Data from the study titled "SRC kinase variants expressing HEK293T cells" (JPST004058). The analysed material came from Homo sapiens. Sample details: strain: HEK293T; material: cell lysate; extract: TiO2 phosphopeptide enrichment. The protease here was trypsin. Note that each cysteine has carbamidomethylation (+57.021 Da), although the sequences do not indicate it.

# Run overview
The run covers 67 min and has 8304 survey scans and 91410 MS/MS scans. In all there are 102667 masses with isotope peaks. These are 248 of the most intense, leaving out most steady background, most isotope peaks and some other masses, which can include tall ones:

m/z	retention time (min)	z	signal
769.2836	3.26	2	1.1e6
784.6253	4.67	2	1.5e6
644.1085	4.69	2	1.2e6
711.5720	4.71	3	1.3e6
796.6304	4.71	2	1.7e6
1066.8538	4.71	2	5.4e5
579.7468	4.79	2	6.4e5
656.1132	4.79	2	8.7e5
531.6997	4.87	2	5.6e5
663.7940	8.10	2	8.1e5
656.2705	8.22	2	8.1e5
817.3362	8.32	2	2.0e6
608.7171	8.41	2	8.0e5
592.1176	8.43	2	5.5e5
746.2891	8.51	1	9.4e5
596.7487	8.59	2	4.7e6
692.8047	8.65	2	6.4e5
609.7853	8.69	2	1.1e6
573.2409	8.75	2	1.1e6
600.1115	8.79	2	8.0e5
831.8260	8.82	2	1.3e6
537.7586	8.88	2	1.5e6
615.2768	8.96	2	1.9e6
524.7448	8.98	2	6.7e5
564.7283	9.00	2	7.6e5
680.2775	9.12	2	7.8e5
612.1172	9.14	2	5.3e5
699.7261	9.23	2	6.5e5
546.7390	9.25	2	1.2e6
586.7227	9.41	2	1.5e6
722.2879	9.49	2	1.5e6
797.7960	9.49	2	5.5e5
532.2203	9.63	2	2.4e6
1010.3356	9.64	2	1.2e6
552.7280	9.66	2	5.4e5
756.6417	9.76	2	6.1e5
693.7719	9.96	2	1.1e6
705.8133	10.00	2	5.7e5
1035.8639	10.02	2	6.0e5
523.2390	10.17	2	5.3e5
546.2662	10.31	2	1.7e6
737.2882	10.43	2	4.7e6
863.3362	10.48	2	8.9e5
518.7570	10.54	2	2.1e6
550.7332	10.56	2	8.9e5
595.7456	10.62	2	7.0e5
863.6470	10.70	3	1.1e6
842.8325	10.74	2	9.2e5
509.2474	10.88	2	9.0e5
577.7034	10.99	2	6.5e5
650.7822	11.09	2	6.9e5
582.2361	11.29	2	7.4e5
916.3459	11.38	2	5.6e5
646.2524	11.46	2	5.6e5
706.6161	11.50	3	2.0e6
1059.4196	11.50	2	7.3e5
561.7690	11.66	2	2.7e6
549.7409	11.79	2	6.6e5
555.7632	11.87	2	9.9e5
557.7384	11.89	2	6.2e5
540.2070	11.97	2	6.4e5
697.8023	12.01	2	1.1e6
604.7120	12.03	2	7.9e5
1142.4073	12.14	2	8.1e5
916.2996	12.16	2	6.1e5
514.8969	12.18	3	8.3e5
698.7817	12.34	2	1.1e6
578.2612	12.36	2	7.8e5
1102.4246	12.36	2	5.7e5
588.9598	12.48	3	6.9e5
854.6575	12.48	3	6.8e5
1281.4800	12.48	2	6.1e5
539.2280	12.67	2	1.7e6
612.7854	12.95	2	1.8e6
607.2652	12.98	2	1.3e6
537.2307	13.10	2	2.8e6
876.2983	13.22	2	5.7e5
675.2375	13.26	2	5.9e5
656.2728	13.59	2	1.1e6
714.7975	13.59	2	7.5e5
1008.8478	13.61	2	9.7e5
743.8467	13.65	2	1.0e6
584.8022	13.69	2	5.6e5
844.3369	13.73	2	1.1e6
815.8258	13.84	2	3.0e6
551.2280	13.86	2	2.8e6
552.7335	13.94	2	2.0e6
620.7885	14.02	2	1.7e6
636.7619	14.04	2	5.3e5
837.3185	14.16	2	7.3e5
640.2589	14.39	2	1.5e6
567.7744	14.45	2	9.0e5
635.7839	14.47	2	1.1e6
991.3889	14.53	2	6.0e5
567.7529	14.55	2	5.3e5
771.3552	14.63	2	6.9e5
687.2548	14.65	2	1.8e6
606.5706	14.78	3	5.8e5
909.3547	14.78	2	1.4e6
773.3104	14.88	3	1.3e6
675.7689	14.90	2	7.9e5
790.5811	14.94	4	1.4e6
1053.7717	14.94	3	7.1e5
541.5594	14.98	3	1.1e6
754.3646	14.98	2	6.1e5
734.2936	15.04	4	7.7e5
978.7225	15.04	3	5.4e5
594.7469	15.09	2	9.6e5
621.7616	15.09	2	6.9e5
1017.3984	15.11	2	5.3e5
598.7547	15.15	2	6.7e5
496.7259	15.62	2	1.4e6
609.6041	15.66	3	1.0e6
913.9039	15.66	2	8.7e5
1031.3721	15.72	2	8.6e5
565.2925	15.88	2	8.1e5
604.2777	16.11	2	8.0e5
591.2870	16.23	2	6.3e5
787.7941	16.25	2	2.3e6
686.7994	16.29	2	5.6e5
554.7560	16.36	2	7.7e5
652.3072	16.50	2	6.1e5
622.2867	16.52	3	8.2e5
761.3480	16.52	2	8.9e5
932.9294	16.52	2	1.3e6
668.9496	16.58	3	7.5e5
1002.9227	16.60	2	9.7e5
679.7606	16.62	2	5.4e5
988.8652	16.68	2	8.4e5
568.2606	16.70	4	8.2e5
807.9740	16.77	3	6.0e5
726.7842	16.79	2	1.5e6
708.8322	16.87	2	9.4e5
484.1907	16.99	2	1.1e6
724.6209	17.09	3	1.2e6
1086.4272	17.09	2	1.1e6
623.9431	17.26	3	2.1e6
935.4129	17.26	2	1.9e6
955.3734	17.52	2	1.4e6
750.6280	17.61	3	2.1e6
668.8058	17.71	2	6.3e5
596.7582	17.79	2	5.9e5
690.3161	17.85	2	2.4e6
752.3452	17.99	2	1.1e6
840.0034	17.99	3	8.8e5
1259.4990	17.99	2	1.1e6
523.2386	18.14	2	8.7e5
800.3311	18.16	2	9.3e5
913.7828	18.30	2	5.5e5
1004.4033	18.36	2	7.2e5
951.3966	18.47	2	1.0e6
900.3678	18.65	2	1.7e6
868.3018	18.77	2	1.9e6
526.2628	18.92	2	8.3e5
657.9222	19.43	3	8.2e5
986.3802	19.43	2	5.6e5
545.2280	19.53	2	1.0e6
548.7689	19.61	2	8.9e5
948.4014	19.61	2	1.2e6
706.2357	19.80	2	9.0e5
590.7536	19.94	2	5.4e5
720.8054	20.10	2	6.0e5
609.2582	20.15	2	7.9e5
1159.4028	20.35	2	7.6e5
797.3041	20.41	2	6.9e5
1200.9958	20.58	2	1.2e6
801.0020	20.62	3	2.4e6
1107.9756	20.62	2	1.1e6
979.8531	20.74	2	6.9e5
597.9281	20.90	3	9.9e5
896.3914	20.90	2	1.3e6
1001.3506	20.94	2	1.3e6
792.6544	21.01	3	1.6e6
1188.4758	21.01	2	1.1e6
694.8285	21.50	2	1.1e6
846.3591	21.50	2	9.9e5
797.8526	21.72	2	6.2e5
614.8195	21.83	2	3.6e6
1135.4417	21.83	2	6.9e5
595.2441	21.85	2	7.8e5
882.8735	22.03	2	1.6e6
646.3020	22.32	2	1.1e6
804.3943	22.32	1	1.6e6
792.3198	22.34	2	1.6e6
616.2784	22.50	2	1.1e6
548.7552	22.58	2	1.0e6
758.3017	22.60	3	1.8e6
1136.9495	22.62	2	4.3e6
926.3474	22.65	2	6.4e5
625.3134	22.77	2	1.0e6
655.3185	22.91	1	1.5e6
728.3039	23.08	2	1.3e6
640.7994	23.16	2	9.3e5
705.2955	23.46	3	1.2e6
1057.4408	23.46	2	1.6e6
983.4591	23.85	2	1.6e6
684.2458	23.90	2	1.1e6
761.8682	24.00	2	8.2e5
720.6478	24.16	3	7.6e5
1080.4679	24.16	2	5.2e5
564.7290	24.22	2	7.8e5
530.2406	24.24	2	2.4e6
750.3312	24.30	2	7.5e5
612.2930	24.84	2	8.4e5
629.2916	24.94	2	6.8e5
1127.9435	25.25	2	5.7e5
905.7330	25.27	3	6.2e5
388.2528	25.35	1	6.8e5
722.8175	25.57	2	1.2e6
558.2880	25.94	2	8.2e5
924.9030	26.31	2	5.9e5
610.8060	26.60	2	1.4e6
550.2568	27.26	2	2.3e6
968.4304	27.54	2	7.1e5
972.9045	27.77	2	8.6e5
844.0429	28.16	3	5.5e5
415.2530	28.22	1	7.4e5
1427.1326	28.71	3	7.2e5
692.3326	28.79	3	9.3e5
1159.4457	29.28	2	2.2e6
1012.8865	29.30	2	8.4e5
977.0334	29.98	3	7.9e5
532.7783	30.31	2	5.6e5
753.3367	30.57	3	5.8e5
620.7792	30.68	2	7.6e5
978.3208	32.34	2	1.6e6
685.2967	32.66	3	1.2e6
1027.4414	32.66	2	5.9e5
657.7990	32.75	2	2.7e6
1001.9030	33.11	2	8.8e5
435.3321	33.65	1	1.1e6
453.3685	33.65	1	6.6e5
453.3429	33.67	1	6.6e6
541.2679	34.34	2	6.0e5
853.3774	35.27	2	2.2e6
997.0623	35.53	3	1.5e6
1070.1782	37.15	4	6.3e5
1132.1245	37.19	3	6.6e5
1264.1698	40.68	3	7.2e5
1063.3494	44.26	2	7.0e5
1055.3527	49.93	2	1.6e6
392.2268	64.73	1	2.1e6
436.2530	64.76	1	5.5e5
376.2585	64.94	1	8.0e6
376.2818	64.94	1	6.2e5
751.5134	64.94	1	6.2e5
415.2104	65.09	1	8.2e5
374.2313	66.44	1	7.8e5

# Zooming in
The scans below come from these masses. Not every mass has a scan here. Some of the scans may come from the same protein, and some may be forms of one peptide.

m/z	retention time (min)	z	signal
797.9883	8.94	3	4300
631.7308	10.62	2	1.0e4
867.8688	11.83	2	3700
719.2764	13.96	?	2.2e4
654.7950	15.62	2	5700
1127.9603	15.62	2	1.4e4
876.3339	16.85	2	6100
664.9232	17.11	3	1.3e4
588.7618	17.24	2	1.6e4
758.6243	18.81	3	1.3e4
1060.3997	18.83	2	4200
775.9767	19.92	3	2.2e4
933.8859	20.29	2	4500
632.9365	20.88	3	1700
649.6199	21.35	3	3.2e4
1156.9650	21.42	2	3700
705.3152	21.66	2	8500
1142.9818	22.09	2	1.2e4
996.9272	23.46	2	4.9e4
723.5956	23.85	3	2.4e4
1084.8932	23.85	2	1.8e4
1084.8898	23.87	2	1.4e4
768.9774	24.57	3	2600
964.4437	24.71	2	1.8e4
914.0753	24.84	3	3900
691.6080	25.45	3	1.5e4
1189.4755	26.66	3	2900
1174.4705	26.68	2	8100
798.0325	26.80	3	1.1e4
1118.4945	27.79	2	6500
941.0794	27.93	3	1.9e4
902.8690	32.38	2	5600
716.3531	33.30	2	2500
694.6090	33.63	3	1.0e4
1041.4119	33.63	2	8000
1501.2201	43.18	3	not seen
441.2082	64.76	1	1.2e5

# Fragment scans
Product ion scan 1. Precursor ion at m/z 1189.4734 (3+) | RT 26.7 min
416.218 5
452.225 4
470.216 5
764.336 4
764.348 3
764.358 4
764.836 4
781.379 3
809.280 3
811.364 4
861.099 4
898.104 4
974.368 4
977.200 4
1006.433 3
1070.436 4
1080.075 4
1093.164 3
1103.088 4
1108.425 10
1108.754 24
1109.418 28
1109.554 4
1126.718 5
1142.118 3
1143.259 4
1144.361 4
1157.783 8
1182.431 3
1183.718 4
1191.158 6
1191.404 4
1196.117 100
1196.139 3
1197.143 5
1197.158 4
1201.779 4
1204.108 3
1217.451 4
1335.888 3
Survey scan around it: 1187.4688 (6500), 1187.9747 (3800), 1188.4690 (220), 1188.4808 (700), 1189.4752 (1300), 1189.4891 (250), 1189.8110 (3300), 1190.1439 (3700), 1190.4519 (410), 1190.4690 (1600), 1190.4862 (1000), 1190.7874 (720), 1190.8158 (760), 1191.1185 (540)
Peak identities: y4 452.225, y8 811.364, y9^2 +Q 470.216, y15^2 764.348, b10-H2O 1144.361
Candidate: (-17.03)-QGGY(+79.97)SQSNYNSPGSGQNYSGPPSSYQSSQGGYGR
Assignment confidence: 20%
Not ruled out: (-17.03)-QGGYSQSNY(+79.97)NSPGSGQNYSGPPSSYQSSQGGYGR (confidence 15%); (-17.03)-QGGYSQSNYNS(+79.97)PGSGQNYSGPPSSYQSSQGGYGR (confidence 5%); (-17.03)-QGGYSQSNYNSPGSGQNY(+79.97)SGPPSSYQSSQGGYGR (confidence 5%); anything else (confidence 55%)
The peaks do not settle the modification site.

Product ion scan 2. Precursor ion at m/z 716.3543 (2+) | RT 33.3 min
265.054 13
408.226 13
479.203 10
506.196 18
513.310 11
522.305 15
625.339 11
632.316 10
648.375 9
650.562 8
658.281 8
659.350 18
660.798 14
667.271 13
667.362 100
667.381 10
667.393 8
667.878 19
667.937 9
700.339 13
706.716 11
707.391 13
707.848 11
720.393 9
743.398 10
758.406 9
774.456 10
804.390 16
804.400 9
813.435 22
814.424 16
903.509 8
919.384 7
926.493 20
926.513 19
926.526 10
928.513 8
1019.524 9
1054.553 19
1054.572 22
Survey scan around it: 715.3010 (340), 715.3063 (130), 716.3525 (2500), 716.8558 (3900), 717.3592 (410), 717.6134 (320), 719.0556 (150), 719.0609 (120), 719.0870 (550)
Peak identities: y4 513.310, y7 +GNE 813.435, y8 +L 926.513, y9 +Q 1054.572, b2 +S(+79.97)P 265.054, b4 +LQ 506.196, b8 919.384, y5-NH3 625.339, b4-H3PO4 408.226, b6-H2O 658.281, parent-H3PO4^2 667.362, parent-NH3^2 707.848
Candidate: S(+79.97)PLQLGNEPLQR
Assignment confidence: 90%
Not ruled out: n/a

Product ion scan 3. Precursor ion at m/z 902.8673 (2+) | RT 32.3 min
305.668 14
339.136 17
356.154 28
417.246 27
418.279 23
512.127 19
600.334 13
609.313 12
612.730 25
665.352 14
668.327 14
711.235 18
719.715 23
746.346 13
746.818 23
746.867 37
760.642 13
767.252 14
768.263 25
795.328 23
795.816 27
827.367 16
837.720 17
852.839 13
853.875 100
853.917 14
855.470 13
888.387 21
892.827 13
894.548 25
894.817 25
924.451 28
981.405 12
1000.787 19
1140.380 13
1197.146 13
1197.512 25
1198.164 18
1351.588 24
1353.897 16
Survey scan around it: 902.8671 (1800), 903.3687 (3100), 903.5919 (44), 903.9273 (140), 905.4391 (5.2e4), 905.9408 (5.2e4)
Peak identities: y3 +ELR 417.246, y5 +TF 665.352, y11 1351.588, y13^2 +AS(+79.97) 795.328, b7 767.252, b10 +DEE 1140.380, y13-H3PO4^2 746.346, b4-H3PO4 356.154, parent-H3PO4^2 853.875
Candidate: SQAS(+79.97)PSEDEETFELR
Assignment confidence: 70%
Not ruled out: S(+79.97)QASPSEDEETFELR (confidence 20%)
The peaks do not settle the modification site.

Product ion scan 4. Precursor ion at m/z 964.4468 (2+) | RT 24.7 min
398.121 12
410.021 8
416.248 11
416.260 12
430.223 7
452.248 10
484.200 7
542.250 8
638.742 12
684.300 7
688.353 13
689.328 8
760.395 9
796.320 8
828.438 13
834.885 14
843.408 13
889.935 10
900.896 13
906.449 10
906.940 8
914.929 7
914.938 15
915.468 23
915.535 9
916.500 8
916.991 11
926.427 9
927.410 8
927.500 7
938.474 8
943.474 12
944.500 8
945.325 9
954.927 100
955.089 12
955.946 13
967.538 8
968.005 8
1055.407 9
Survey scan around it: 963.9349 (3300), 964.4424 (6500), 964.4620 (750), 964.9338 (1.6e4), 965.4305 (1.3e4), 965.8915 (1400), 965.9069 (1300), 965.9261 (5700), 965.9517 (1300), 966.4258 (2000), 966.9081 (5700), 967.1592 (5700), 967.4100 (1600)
Peak identities: y4 416.248, y6 +TS(+79.97) 684.300, y8 +LE 926.427, b4 430.223, y7-NH3 796.320, y8-H3PO4 828.438, y9-H3PO4 943.474, b5-NH3 542.250, parent-H3PO4^2 915.468, parent-NH3^2 955.946
Candidate: KTEAELSQDLETS(+79.97)PTAK
Assignment confidence: 65%
Not ruled out: KTEAELSQDLET(+79.97)SPTAK (confidence 10%); anything else (confidence 25%)
The peaks do not settle the modification site.

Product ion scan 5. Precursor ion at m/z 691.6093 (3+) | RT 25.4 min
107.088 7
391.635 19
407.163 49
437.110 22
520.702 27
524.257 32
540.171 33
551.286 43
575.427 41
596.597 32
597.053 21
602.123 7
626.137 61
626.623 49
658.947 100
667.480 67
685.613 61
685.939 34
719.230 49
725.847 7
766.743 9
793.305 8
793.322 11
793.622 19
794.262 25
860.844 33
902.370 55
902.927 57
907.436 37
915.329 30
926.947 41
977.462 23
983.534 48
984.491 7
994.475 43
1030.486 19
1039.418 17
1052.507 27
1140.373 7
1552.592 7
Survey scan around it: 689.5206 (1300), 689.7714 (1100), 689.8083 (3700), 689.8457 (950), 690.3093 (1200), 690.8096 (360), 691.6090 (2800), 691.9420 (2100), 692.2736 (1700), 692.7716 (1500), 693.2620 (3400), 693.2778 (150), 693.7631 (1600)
Peak identities: y7 907.436, y8 +S 994.475, b9^2 540.171, b13^2 794.262, b15^2 +EI 915.329, y8-NH3 977.462, y15-NH3^2 902.370, parent-H3PO4^3 658.947, parent-H2O^3 685.613, parent-NH3^3 685.939
Candidate: T(+79.97)AS(+79.97)ETRSEGSEYEEIPK
Assignment confidence: 30%
Not ruled out: T(+79.97)ASETRS(+79.97)EGSEYEEIPK (confidence 25%); T(+79.97)ASET(+79.97)RSEGSEYEEIPK (confidence 10%); TAS(+79.97)ETRS(+79.97)EGSEYEEIPK (confidence 10%); anything else (confidence 25%)
The peaks do not settle the modification site.

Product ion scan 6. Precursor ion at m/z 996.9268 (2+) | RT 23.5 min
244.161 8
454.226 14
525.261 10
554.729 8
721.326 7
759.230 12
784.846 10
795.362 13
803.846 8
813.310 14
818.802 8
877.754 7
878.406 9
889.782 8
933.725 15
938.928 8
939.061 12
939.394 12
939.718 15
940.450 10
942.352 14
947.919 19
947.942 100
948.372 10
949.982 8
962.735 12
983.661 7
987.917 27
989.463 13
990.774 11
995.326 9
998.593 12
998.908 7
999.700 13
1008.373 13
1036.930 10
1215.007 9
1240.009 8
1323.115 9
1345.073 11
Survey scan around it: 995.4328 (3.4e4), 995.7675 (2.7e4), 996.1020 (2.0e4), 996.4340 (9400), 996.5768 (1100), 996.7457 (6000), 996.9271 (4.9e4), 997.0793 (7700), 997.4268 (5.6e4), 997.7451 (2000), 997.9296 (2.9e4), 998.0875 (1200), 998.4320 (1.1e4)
Peak identities: b7 813.310, b8 +E 942.352, b14^2 818.802, parent-H3PO4^2 947.942, parent-H2O^2 987.917
Candidate: T(+79.97)ASETRSEGSEYEEIPK
Assignment confidence: 25%
Not ruled out: TASETRSEGSEY(+79.97)EEIPK (confidence 10%); TAS(+79.97)ETRSEGSEYEEIPK (confidence 10%); TASETRS(+79.97)EGSEYEEIPK (confidence 5%); anything else (confidence 50%)
The peaks do not settle the modification site.

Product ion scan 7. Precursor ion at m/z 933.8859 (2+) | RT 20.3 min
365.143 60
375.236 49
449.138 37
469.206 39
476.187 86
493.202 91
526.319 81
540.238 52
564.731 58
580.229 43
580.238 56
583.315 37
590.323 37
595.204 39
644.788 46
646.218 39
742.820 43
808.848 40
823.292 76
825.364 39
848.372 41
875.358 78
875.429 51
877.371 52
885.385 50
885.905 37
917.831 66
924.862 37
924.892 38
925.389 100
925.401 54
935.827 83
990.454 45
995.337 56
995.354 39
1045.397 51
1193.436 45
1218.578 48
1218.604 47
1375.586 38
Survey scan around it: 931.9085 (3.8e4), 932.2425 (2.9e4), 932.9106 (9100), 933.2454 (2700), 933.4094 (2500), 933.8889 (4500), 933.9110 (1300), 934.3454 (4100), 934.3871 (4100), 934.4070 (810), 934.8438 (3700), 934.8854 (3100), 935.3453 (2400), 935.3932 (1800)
Peak identities: y6 583.315, y14^2 808.848, b3 +SYN 365.143, b4 +Q 493.202, b5 +S 580.238, y13-H2O^2 742.820, parent-H2O^2 924.892, parent-NH3^2 925.389, parent-H2O^2 iso1 925.401
Candidate: SYNQSPY(+79.97)SNYGPPQGK
Assignment confidence: 30%
Not ruled out: SYNQSPYS(+79.97)NYGPPQGK (confidence 15%); SYNQS(+79.97)PYSNYGPPQGK (confidence 10%); anything else (confidence 45%)
The peaks do not settle the modification site.

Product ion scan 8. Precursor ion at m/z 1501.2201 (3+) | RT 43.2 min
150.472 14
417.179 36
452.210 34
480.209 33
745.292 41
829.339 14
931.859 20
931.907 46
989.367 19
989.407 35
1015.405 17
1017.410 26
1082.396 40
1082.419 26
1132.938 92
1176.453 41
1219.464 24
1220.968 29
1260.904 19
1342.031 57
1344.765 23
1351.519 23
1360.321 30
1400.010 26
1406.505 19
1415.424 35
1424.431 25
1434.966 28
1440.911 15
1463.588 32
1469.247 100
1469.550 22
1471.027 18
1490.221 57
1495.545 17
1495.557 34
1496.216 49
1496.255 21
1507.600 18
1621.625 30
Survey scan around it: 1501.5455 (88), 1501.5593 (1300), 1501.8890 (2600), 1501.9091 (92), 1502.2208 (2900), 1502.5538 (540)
Peak identities: no ion series assigned
Candidate: no peptide assigned

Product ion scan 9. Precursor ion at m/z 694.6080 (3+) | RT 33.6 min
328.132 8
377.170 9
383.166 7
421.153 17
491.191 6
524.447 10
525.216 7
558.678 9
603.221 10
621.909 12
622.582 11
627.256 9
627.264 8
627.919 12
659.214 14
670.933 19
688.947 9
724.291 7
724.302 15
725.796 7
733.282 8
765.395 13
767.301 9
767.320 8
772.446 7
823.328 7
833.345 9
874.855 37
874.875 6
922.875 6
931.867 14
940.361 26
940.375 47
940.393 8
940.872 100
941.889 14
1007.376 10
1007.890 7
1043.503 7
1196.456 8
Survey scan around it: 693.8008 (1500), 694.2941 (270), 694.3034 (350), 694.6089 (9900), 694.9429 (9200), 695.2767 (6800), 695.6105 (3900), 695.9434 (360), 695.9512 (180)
Peak identities: y6 765.395, y12^2 767.301, y14^2 +SQ 874.855, y15^2 +M 940.375, y16^3 +M 670.933, b4 421.153, b11^2 659.214, y15-NH3^2 931.867, parent-NH3^3 688.947, y15^2 iso1 940.872
Candidate: AMMSQSGHEY(+79.97)DPINYMK
Assignment confidence: 85%
Not ruled out: anything else (confidence 15%)

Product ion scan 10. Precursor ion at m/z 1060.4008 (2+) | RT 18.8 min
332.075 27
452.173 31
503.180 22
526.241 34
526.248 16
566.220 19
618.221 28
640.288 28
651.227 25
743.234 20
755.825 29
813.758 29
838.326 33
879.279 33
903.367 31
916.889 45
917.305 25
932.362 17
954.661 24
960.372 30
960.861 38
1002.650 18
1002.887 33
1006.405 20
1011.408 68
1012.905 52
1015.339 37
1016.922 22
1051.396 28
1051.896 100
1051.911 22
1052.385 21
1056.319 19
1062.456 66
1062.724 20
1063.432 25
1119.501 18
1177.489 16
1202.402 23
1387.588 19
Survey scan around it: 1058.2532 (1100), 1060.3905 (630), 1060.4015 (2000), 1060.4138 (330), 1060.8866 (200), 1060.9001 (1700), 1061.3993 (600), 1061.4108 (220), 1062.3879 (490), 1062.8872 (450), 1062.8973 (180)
Peak identities: y4 526.248, y5 +N 640.288, y9 1062.456, y14 1387.588, b4 452.173, b5 +N 566.220, b13 1202.402, b10-H3PO4 903.367, b11-H3PO4 960.372, parent-H3PO4^2 1011.408, parent-H2O^2 1051.396, parent-NH3^2 1051.896
Candidate: SNSYNS(+79.97)PGGGGGSDYNYESK
Assignment confidence: 65%
Not ruled out: SNSYNSPGGGGGS(+79.97)DYNYESK (confidence 5%); anything else (confidence 30%)
The peaks do not settle the modification site.

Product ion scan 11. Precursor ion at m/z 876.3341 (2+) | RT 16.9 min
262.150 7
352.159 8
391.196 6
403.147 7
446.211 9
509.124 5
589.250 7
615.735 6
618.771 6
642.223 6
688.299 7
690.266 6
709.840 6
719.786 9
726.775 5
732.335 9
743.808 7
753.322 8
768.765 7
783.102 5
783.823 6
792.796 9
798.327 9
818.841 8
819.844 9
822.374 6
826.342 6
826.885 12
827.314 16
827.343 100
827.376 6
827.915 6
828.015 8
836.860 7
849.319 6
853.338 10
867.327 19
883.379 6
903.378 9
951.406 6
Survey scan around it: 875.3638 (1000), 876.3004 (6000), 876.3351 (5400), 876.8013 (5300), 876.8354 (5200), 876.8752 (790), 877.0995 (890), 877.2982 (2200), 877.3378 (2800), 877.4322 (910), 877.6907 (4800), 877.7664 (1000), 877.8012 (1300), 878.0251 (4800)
Peak identities: y13^2 768.765, b7 849.319, y13-H3PO4^2 719.786, y14-H3PO4^2 783.823, b8-H3PO4 822.374, b9-H3PO4 951.406, parent-H3PO4^2 827.343, parent-H2O^2 867.327, internal AEDS 403.147
Candidate: SKS(+79.97)EEAHAEDSVMDH
Assignment confidence: 65%
Not ruled out: SKSEEAHAEDS(+79.97)VMDH (confidence 5%); anything else (confidence 30%)
The peaks do not settle the modification site.

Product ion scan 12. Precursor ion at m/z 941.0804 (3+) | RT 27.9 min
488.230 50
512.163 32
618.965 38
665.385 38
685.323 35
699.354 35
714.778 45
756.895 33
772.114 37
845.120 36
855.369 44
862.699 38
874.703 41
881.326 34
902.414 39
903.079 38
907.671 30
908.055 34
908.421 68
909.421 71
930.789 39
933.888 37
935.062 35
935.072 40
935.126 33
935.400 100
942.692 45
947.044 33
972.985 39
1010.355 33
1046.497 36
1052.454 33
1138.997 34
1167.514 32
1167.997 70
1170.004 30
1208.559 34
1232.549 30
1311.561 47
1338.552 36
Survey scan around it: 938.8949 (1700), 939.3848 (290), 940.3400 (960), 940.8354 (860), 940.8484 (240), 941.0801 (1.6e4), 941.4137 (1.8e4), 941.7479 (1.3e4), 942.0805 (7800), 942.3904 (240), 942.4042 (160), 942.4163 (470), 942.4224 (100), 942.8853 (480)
Peak identities: y21^2 1138.997, y22^2 +G 1167.514, y24^3 +TE 855.369, y26^3 +TG 908.055, b5 488.230, y20-H3PO4^2 1046.497, parent-H3PO4^3 908.421, parent-H2O^3 935.072, parent-NH3^3 935.400
Candidate: VTGTEGSSSTLVDY(+79.97)TSTSSTGGS(+79.97)PVRK
Assignment confidence: 10%
Not ruled out: VTGTEGSSSTLVDYTSTSS(+79.97)TGGS(+79.97)PVRK (confidence 10%); VTGTEGSSSTLVDYTSTS(+79.97)STGGS(+79.97)PVRK (confidence 5%); VTGTEGSSSTLVDYTS(+79.97)TSSTGGS(+79.97)PVRK (confidence 5%); anything else (confidence 70%)
The peaks do not settle the modification site.

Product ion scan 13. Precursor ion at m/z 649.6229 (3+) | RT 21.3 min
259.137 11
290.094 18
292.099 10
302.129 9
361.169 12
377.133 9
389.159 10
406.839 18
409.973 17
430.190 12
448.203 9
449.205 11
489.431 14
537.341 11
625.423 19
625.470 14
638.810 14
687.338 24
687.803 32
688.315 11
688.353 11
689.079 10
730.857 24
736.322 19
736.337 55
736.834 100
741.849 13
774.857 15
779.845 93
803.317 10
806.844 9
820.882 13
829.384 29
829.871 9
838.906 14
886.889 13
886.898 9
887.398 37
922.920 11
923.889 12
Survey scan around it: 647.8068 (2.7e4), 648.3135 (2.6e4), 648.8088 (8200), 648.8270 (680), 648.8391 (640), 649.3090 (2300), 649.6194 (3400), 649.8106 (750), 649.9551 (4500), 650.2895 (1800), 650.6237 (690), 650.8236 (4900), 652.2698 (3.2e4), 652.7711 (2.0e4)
Peak identities: y13^2 687.803, y14^2 +P 736.337, y15^2 +S 779.845, y16^2 +V 829.384, y17^2 +D 886.898, b3 +SSD 290.094, b4 +V 389.159, y13-H3PO4^2 638.810, y14-H3PO4^2 687.338, y15-H3PO4^2 730.857, y16-NH3^2 820.882, b14-NH3^2 688.315, a4 361.169
Candidate: SSDVSPPLGQHETGGS(+79.97)PSK
Assignment confidence: 60%
Not ruled out: SSDVSPPLGQHETGGSPS(+79.97)K (confidence 15%); SSDVSPPLGQHET(+79.97)GGSPSK (confidence 10%)
The peaks do not settle the modification site.

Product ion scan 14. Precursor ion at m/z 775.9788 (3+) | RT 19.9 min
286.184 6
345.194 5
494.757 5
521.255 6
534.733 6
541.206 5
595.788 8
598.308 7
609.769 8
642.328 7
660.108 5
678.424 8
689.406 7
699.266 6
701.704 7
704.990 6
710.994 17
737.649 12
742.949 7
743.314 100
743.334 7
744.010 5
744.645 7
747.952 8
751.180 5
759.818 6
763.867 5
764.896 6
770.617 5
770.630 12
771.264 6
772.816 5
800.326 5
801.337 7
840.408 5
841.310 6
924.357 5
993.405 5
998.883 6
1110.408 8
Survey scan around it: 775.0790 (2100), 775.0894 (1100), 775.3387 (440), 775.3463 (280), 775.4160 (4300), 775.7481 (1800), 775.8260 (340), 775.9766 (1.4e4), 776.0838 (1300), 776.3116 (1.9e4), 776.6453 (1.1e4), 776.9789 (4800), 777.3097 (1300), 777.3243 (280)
Peak identities: y6 689.406, y6^2 345.194, y11^2 595.788, y2-NH3 286.184, parent-H3PO4^3 743.314
Candidate: KDSNELS(+79.97)DS(+79.97)AGEEDSADLKR
Assignment confidence: 20%
Not ruled out: KDS(+79.97)NELS(+79.97)DSAGEEDSADLKR (confidence 20%); KDS(+79.97)NELSDS(+79.97)AGEEDSADLKR (confidence 15%); anything else (confidence 45%)
The peaks do not settle the modification site.

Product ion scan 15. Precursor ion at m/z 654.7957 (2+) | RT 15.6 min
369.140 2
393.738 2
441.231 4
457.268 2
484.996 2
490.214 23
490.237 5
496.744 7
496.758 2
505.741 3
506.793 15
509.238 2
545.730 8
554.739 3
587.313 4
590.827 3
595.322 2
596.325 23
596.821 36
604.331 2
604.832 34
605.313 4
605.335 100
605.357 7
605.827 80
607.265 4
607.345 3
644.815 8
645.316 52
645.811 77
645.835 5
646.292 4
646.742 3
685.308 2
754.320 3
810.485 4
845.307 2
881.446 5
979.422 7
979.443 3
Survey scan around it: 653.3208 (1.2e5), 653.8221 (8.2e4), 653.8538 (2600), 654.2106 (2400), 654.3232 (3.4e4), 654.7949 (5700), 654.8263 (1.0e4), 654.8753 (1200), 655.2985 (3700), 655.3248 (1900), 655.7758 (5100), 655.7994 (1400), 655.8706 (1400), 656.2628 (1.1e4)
Peak identities: y8 979.422, y8^2 490.214, y9^2 +E 554.739, b6 685.308, y5-NH3 607.265, y8-H3PO4 881.446, y8-H3PO4^2 441.231, y9-H3PO4^2 505.741, y9-H2O^2 545.730, b7-H3PO4 754.320, parent-NH3^2 646.292
Candidate: SLEPEES(+79.97)PGKR
Assignment confidence: 90%
Not ruled out: n/a

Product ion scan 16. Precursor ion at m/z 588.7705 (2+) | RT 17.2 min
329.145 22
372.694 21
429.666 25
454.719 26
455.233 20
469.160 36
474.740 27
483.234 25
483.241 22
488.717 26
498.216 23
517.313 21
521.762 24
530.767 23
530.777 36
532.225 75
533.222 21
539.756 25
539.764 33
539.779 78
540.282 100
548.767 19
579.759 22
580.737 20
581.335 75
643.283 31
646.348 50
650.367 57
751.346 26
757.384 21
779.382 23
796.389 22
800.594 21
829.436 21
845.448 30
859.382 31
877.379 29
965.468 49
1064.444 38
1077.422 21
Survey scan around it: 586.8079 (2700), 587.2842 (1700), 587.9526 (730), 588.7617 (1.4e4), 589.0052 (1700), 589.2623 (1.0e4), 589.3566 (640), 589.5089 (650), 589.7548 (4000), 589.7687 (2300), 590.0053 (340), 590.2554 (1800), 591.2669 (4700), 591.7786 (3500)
Peak identities: y5 581.335, y7 +ES(+79.97) 877.379, y9^2 +GE 532.225, y6-H3PO4 650.367, y7-H2O 859.382, y8-H3PO4^2 454.719, y9-H3PO4 965.468, y9-H3PO4^2 483.241, b5-H3PO4 498.216, parent-H3PO4^2 539.779, parent-H2O^2 579.759, parent-H3PO4^2 iso1 540.282
Candidate: LGEES(+79.97)PSLHK
Assignment confidence: 98%
Not ruled out: n/a

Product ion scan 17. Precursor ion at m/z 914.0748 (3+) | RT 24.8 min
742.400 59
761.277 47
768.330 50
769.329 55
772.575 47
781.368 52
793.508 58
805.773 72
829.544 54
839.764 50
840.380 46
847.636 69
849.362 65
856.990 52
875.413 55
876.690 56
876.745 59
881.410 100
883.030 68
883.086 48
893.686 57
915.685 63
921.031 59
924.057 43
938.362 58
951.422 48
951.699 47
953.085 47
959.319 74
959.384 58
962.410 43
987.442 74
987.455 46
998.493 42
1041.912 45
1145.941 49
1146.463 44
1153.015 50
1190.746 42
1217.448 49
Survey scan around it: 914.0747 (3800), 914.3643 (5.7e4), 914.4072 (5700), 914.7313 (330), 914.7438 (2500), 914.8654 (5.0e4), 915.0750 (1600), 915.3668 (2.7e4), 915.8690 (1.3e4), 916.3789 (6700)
Peak identities: b6 768.330, b15^2 849.362, parent-H3PO4^3 881.410
Candidate: RLS(+79.97)TTEPSDDDTVSLHSQVSESNR
Assignment confidence: 30%
Not ruled out: RLSTT(+79.97)EPSDDDTVSLHSQVSESNR (confidence 15%); RLST(+79.97)TEPSDDDTVSLHSQVSESNR (confidence 15%); anything else (confidence 40%)
The peaks do not settle the modification site.

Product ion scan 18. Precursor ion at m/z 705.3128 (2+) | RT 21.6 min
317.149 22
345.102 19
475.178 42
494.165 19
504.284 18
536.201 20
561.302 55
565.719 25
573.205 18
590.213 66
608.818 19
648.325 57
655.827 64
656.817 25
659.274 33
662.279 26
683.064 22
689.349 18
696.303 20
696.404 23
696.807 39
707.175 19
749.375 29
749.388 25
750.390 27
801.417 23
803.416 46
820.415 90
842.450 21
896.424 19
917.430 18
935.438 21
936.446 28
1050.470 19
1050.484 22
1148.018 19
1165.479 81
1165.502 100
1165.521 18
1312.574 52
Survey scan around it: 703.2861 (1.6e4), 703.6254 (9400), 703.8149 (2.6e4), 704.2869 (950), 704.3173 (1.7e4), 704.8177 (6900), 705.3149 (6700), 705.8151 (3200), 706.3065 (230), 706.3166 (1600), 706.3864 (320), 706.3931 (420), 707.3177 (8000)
Peak identities: y4 504.284, y5 +G 561.302, y6 +S 648.325, y7 +T 749.375, y8 +A 820.415, y9 +D 935.438, y10 +D 1050.470, y11 +D 1165.502, y12 +F 1312.574, b4 475.178, b5 +D 590.213, y9-H2O 917.430, parent-H2O^2 696.303, parent-NH3^2 696.807
Candidate: PFDDDATSGTEVR
Assignment confidence: 99%
Not ruled out: n/a

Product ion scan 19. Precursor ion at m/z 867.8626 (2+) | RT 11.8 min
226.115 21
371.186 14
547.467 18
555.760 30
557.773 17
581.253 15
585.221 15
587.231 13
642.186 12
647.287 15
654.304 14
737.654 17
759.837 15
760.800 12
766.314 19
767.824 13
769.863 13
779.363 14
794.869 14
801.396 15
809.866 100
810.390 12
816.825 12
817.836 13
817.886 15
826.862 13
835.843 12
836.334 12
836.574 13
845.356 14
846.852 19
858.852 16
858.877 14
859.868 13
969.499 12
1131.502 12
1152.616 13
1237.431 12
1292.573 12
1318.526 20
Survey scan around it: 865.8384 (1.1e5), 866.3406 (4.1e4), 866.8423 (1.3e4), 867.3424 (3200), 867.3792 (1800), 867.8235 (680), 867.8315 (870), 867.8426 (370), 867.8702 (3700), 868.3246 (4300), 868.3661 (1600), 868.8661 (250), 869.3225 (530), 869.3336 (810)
Peak identities: y7 779.363, y12 1318.526, y14^2 +DS 760.800, y13-H3PO4^2 654.304, parent-H2O^2 858.852
Candidate: LTDSS(+79.97)PSSTSTSNSQR
Assignment confidence: 30%
Not ruled out: LTDSSPS(+79.97)STSTSNSQR (confidence 25%); LTDSSPSS(+79.97)TSTSNSQR (confidence 15%); LTDSSPSST(+79.97)STSNSQR (confidence 5%); anything else (confidence 25%)
The peaks do not settle the modification site.

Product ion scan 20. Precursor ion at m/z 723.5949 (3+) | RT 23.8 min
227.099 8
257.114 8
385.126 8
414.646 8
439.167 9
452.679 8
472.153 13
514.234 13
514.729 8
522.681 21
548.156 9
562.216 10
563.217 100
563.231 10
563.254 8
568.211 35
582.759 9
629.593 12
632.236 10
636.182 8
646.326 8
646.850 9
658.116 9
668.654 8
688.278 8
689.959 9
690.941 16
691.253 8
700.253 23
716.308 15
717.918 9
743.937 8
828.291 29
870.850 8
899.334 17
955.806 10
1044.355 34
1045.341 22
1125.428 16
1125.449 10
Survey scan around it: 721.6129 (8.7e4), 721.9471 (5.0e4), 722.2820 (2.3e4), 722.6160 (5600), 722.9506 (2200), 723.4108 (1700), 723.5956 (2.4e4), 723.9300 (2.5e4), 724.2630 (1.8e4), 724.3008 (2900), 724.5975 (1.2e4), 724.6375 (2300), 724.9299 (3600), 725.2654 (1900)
Peak identities: y3 +S(+79.97)PR 439.167, y4 +E 568.211, y6 +ME 828.291, y6^2 414.646, y7 +A 899.334, y9 +PE 1125.428, y9^2 563.217, b3 +HSC 385.126, b4 +S 472.153, b6 +PM 700.253, b10 1044.355, b10^2 522.681, y9-H3PO4^2 514.234, parent-H3PO4^3 690.941, parent-NH3^3 717.918
Candidate: HSCSPMGDGDPEAMEES(+79.97)PR
Assignment confidence: 90%
Not ruled out: n/a

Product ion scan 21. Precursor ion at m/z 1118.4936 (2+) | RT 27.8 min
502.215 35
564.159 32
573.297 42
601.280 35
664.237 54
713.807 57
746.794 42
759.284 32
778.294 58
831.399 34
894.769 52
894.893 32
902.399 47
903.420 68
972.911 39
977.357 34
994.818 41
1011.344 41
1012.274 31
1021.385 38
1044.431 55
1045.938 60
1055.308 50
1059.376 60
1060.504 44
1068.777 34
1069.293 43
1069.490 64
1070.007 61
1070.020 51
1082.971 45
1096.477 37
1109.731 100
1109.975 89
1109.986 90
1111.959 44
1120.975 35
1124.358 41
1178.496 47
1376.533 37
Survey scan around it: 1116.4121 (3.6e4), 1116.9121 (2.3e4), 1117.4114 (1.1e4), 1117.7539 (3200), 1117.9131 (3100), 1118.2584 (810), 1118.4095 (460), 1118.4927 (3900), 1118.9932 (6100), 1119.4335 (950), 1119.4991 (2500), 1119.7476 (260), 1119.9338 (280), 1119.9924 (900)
Peak identities: y10 1178.496, y16^2 903.420, b5 502.215, b6 +V 601.280, y6-H2O 759.284, y16-NH3^2 894.893, parent-H3PO4^2 1069.490, parent-NH3^2 1109.975
Candidate: LDSDAVNTIESQSVS(+79.97)PDHNK
Assignment confidence: 55%
Not ruled out: anything else (confidence 45%)

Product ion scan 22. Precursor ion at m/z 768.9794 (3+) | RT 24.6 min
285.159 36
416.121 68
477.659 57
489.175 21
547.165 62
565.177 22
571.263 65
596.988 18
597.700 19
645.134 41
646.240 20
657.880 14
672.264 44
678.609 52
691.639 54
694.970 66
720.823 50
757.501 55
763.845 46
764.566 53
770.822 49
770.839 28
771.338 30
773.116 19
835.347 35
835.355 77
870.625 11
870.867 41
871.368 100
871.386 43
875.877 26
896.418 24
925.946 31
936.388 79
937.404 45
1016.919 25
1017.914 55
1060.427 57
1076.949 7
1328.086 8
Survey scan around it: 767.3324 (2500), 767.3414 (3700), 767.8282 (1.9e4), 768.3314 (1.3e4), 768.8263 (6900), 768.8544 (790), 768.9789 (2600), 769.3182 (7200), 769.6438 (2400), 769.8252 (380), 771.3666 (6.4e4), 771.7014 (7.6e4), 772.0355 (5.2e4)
Peak identities: y13^2 770.839, y14^2 +E 835.355, y15^2 +A 870.867, y16^2 +M 936.388, b5 565.177, b4-H2O 416.121, b5-H2O 547.165, y13^2 iso1 771.338
Candidate: EGSCMAEDDAVDIEHENNNR
Assignment confidence: 60%
Not ruled out: anything else (confidence 40%)

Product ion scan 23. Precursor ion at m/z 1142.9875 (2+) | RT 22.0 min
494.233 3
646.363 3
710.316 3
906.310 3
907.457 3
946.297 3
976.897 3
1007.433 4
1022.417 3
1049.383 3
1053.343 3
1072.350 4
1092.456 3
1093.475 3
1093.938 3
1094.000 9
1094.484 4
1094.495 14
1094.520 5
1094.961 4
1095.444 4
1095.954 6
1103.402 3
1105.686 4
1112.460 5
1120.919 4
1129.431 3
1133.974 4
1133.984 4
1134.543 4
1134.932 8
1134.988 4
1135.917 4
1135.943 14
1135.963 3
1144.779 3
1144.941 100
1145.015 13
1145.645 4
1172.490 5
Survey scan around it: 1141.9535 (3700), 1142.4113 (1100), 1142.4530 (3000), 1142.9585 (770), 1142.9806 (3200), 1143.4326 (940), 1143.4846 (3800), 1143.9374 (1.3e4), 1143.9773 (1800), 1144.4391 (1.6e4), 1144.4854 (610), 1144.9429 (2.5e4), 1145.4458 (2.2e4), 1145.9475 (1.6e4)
Peak identities: y5 646.363, y8 +SSS 907.457, b4 494.233, b6 +SE 710.316, parent-H3PO4^2 1094.000, parent-H2O^2 1133.974, parent-H3PO4^2 iso1 1094.495
Candidate: IHQDSESGDELS(+79.97)SSSTEQIR
Assignment confidence: 30%
Not ruled out: IHQDSES(+79.97)GDELSSSSTEQIR (confidence 10%); IHQDSESGDELSS(+79.97)SSTEQIR (confidence 5%); IHQDSESGDELSSSS(+79.97)TEQIR (confidence 5%); anything else (confidence 50%)
The peaks do not settle the modification site.

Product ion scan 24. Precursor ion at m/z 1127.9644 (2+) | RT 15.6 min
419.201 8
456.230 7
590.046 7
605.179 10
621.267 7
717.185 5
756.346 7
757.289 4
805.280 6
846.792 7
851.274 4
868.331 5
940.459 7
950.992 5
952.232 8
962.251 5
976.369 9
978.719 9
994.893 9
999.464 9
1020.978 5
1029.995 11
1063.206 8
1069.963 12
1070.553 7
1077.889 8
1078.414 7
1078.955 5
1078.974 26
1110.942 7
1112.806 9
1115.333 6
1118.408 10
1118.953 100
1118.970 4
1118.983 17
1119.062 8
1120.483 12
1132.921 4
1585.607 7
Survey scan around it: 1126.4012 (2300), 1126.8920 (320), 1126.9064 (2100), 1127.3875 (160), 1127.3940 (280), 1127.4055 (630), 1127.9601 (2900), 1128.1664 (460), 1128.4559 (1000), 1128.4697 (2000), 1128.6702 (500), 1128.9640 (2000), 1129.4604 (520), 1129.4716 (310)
Peak identities: no ion series assigned
Candidate: unidentified

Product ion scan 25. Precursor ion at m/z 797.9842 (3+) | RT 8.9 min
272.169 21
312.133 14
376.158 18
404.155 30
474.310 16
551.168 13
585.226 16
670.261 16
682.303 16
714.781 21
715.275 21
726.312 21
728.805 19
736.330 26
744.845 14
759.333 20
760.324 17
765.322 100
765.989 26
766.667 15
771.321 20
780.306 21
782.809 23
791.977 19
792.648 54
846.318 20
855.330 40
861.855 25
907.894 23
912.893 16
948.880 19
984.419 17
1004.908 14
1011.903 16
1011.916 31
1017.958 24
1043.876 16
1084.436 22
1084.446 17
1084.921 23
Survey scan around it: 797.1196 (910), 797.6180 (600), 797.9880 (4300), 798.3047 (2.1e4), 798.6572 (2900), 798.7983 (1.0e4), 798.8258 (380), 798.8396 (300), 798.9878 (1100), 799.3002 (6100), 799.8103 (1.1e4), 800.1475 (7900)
Peak identities: y2 +PR 272.169, y6 670.261, y14^2 782.809, y21^2 1084.436, b3 +SHS 312.133, b6 +DAS 585.226, b15^2 728.805, b17^2 +EH 861.855, y16-NH3^2 846.318, b21-H3PO4^2 1011.903, parent-H3PO4^3 765.322, parent-H2O^3 791.977
Candidate: SHSDASVGSHSSTESEHGSSS(+79.97)PR
Assignment confidence: 70%
Not ruled out: SHSDASVGSHSSTESEHGSS(+79.97)SPR (confidence 10%); SHSDASVGSHSSTESEHGS(+79.97)SSPR (confidence 5%)
The peaks do not settle the modification site.

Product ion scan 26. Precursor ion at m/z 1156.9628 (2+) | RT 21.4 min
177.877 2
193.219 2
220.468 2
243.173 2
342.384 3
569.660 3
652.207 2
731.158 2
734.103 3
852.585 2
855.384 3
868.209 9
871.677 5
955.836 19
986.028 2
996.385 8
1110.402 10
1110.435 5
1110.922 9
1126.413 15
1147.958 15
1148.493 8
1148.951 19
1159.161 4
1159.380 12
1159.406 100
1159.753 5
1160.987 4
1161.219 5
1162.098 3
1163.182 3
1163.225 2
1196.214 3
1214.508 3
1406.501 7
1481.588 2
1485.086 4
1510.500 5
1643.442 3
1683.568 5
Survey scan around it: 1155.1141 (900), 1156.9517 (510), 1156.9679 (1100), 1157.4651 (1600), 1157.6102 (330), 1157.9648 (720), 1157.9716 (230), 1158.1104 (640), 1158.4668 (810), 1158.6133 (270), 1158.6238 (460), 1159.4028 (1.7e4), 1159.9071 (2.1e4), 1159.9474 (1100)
Peak identities: no ion series assigned
Candidate: unassigned

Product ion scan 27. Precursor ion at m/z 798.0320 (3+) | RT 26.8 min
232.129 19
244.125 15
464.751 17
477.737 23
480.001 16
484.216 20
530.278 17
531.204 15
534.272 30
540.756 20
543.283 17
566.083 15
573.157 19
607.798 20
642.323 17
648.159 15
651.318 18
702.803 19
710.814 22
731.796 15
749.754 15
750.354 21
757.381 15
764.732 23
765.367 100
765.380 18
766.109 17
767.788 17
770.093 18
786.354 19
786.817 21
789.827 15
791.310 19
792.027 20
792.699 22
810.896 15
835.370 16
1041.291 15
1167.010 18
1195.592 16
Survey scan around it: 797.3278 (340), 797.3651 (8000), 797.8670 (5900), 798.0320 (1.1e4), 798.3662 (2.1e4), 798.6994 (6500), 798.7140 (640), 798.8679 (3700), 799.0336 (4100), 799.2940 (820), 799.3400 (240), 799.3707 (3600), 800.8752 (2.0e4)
Peak identities: y12^2 710.814, b7 757.381, b10^2 +NTI 543.283, b11^2 +E 607.798, b12^2 +S 651.318, y2-NH3 244.125, y10-H3PO4^2 540.756, b9-H2O^2 477.737, b10-H2O^2 534.272, b12-H2O^2 642.323, b14-NH3^2 750.354, parent-H3PO4^3 765.367, parent-H2O^3 792.027
Candidate: RLDSDAVNTIESQSVS(+79.97)PDHNK
Assignment confidence: 65%
Not ruled out: RLDSDAVNTIESQS(+79.97)VSPDHNK (confidence 15%); RLDSDAVNTIES(+79.97)QSVSPDHNK (confidence 5%)
The peaks do not settle the modification site.

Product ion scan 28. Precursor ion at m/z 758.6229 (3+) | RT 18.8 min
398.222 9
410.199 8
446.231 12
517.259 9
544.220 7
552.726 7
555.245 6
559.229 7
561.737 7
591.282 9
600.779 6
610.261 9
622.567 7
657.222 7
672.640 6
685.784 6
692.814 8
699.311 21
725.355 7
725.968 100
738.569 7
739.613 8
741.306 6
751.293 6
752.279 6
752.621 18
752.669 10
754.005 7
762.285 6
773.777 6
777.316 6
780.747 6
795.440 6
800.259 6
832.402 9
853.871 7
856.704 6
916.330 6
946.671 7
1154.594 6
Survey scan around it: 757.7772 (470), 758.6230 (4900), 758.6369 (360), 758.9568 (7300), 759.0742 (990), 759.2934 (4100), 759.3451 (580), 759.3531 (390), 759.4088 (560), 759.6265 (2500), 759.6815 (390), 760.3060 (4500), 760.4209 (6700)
Peak identities: y4 446.231, y5 +A 517.259, y8 +SDL 832.402, b11^2 657.222, y11-H3PO4^2 591.282, y13-H3PO4^2 699.311, b14-H3PO4^2 773.777, parent-H3PO4^3 725.968, parent-H2O^3 752.621
Candidate: (-17.03)-QRGS(+79.97)ETGSET(+79.97)HESDLAPSDK
Assignment confidence: 25%
Not ruled out: (-17.03)-QRGSETGS(+79.97)ET(+79.97)HESDLAPSDK (confidence 25%); (-17.03)-QRGS(+79.97)ETGS(+79.97)ETHESDLAPSDK (confidence 15%); (-17.03)-QRGSET(+79.97)GSET(+79.97)HESDLAPSDK (confidence 5%); anything else (confidence 30%)
The peaks do not settle the modification site.

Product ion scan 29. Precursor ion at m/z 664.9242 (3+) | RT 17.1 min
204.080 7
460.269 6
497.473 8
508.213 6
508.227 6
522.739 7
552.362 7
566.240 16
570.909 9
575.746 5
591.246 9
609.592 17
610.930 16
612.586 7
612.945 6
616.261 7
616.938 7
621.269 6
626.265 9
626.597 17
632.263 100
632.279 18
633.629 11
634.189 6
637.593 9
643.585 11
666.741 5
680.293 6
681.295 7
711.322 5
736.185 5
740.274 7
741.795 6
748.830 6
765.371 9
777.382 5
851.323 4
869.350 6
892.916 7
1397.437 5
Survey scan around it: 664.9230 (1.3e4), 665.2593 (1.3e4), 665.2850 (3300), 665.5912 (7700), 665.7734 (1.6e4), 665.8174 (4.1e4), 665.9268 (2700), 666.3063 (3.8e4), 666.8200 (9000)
Peak identities: y5 711.322, y8^2 +SVM(+15.99) 522.739, y11^2 +AED 680.293, y12^2 +H 748.830, y14^3 +EA 566.240, b5 634.189, b12 1397.437, b8-H3PO4 851.323, parent-H3PO4^3 632.263
Candidate: S(+79.97)EEAHAEDSVM(+15.99)DHHFR
Assignment confidence: 90%
Not ruled out: n/a

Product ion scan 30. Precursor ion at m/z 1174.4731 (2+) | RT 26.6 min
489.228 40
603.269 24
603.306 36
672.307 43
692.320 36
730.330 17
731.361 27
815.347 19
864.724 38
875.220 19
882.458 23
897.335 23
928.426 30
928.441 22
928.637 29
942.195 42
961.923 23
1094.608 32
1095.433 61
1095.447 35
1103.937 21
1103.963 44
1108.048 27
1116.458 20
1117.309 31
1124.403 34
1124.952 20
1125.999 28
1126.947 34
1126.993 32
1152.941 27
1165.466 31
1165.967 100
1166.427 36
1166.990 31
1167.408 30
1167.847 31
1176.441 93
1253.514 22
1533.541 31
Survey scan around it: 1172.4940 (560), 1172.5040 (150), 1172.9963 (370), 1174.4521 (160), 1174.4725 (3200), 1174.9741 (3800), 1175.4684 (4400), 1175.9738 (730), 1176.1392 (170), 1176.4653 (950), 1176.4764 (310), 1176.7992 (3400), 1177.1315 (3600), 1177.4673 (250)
Peak identities: y6 730.330, y7 +S(+79.97) 897.335, b5 489.228, b6 +N 603.269, b8 +PD 815.347, b9 +I 928.441, b10 +S(+79.97) 1095.433, b12 +GT 1253.514, parent-H2O^2 1165.466, parent-NH3^2 1165.967
Candidate: SLSNSNPDIS(+79.97)GTPTS(+79.97)PDDEVR
Assignment confidence: 70%
Not ruled out: SLSNSNPDISGT(+79.97)PTS(+79.97)PDDEVR (confidence 15%)
The peaks do not settle the modification site.

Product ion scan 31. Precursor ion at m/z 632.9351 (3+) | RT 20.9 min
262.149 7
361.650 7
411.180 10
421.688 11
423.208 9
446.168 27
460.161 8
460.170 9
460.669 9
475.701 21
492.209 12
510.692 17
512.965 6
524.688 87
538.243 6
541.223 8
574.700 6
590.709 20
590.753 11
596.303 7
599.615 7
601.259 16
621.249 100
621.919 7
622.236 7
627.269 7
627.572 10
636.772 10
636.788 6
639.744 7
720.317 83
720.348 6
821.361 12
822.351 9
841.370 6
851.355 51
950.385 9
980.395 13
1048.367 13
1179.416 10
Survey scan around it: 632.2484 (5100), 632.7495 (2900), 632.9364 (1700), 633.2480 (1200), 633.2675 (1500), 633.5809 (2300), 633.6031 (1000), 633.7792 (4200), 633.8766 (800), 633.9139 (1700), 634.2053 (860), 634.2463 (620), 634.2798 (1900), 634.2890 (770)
Peak identities: y4 596.303, y6^2 +MD 421.688, y10^2 636.772, parent-NH3^3 627.269
Candidate: SEEAHAEDSVMDHHFR
Assignment confidence: 60%
Not ruled out: anything else (confidence 40%)

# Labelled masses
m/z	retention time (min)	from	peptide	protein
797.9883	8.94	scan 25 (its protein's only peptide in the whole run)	SHSDASVGSHSSTESEHGSSS(+79.97)PR (site uncertain)	DNMBP (rests on one peptide)
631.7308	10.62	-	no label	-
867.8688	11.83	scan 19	LTDSS(+79.97)PSSTSTSNSQR (only a guess)	CEP350, if the peptide is right
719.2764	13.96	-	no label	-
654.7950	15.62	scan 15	SLEPEES(+79.97)PGKR	PHF20
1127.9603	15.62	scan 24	no label	-
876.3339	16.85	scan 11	SKS(+79.97)EEAHAEDSVMDH (uncertain)	SERBP1, if the peptide is right
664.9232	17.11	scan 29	S(+79.97)EEAHAEDSVM(+15.99)DHHFR	SERBP1
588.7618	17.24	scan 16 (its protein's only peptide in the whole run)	LGEES(+79.97)PSLHK	DUS2 (rests on one peptide)
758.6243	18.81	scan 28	(-17.03)-QRGS(+79.97)ETGSET(+79.97)HESDLAPSDK (only a guess)	PRRC2A, if the peptide is right
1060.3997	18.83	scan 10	SNSYNS(+79.97)PGGGGGSDYNYESK (uncertain)	ILF3, if the peptide is right
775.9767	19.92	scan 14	KDSNELS(+79.97)DS(+79.97)AGEEDSADLKR (only a guess)	MORC2, if the peptide is right
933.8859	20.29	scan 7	SYNQSPY(+79.97)SNYGPPQGK (only a guess)	ILF3, if the peptide is right
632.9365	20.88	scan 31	SEEAHAEDSVMDHHFR (uncertain)	SERBP1, if the peptide is right
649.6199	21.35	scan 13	SSDVSPPLGQHETGGS(+79.97)PSK (site uncertain)	NEK1
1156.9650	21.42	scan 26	no label	-
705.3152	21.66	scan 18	PFDDDATSGTEVR	PACSIN2
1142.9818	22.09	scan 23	IHQDSESGDELS(+79.97)SSSTEQIR (only a guess)	ARHGAP12, if the peptide is right
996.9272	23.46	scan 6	T(+79.97)ASETRSEGSEYEEIPK (only a guess)	PRRC2A, if the peptide is right
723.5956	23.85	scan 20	HSCSPMGDGDPEAMEES(+79.97)PR	USP36
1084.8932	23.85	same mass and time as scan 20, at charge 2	HSCSPMGDGDPEAMEES(+79.97)PR	USP36
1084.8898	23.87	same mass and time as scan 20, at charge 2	HSCSPMGDGDPEAMEES(+79.97)PR	USP36
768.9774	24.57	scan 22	EGSCMAEDDAVDIEHENNNR (uncertain)	RNF220, if the peptide is right
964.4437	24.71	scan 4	KTEAELSQDLETS(+79.97)PTAK (uncertain)	CEP350, if the peptide is right
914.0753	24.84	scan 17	RLS(+79.97)TTEPSDDDTVSLHSQVSESNR (only a guess)	LRCH2, if the peptide is right
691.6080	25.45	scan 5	T(+79.97)AS(+79.97)ETRSEGSEYEEIPK (only a guess)	PRRC2A, if the peptide is right
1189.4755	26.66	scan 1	(-17.03)-QGGY(+79.97)SQSNYNSPGSGQNYSGPPSSYQSSQGGYGR (only a guess)	ILF3, if the peptide is right
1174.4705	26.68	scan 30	SLSNSNPDIS(+79.97)GTPTS(+79.97)PDDEVR (site uncertain)	DOCK7
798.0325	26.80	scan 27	RLDSDAVNTIESQSVS(+79.97)PDHNK (site uncertain)	TRIT1
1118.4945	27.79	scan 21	LDSDAVNTIESQSVS(+79.97)PDHNK (uncertain)	TRIT1, if the peptide is right
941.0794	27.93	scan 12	VTGTEGSSSTLVDY(+79.97)TSTSSTGGS(+79.97)PVRK (only a guess)	RBBP6, if the peptide is right
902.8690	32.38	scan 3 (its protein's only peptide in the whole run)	SQAS(+79.97)PSEDEETFELR (site uncertain)	TNFAIP1 (rests on one peptide)
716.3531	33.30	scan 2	S(+79.97)PLQLGNEPLQR	BRPF3
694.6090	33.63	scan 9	AMMSQSGHEY(+79.97)DPINYMK	RBBP6
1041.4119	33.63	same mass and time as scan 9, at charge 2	AMMSQSGHEY(+79.97)DPINYMK	RBBP6
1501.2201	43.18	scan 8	no label	-
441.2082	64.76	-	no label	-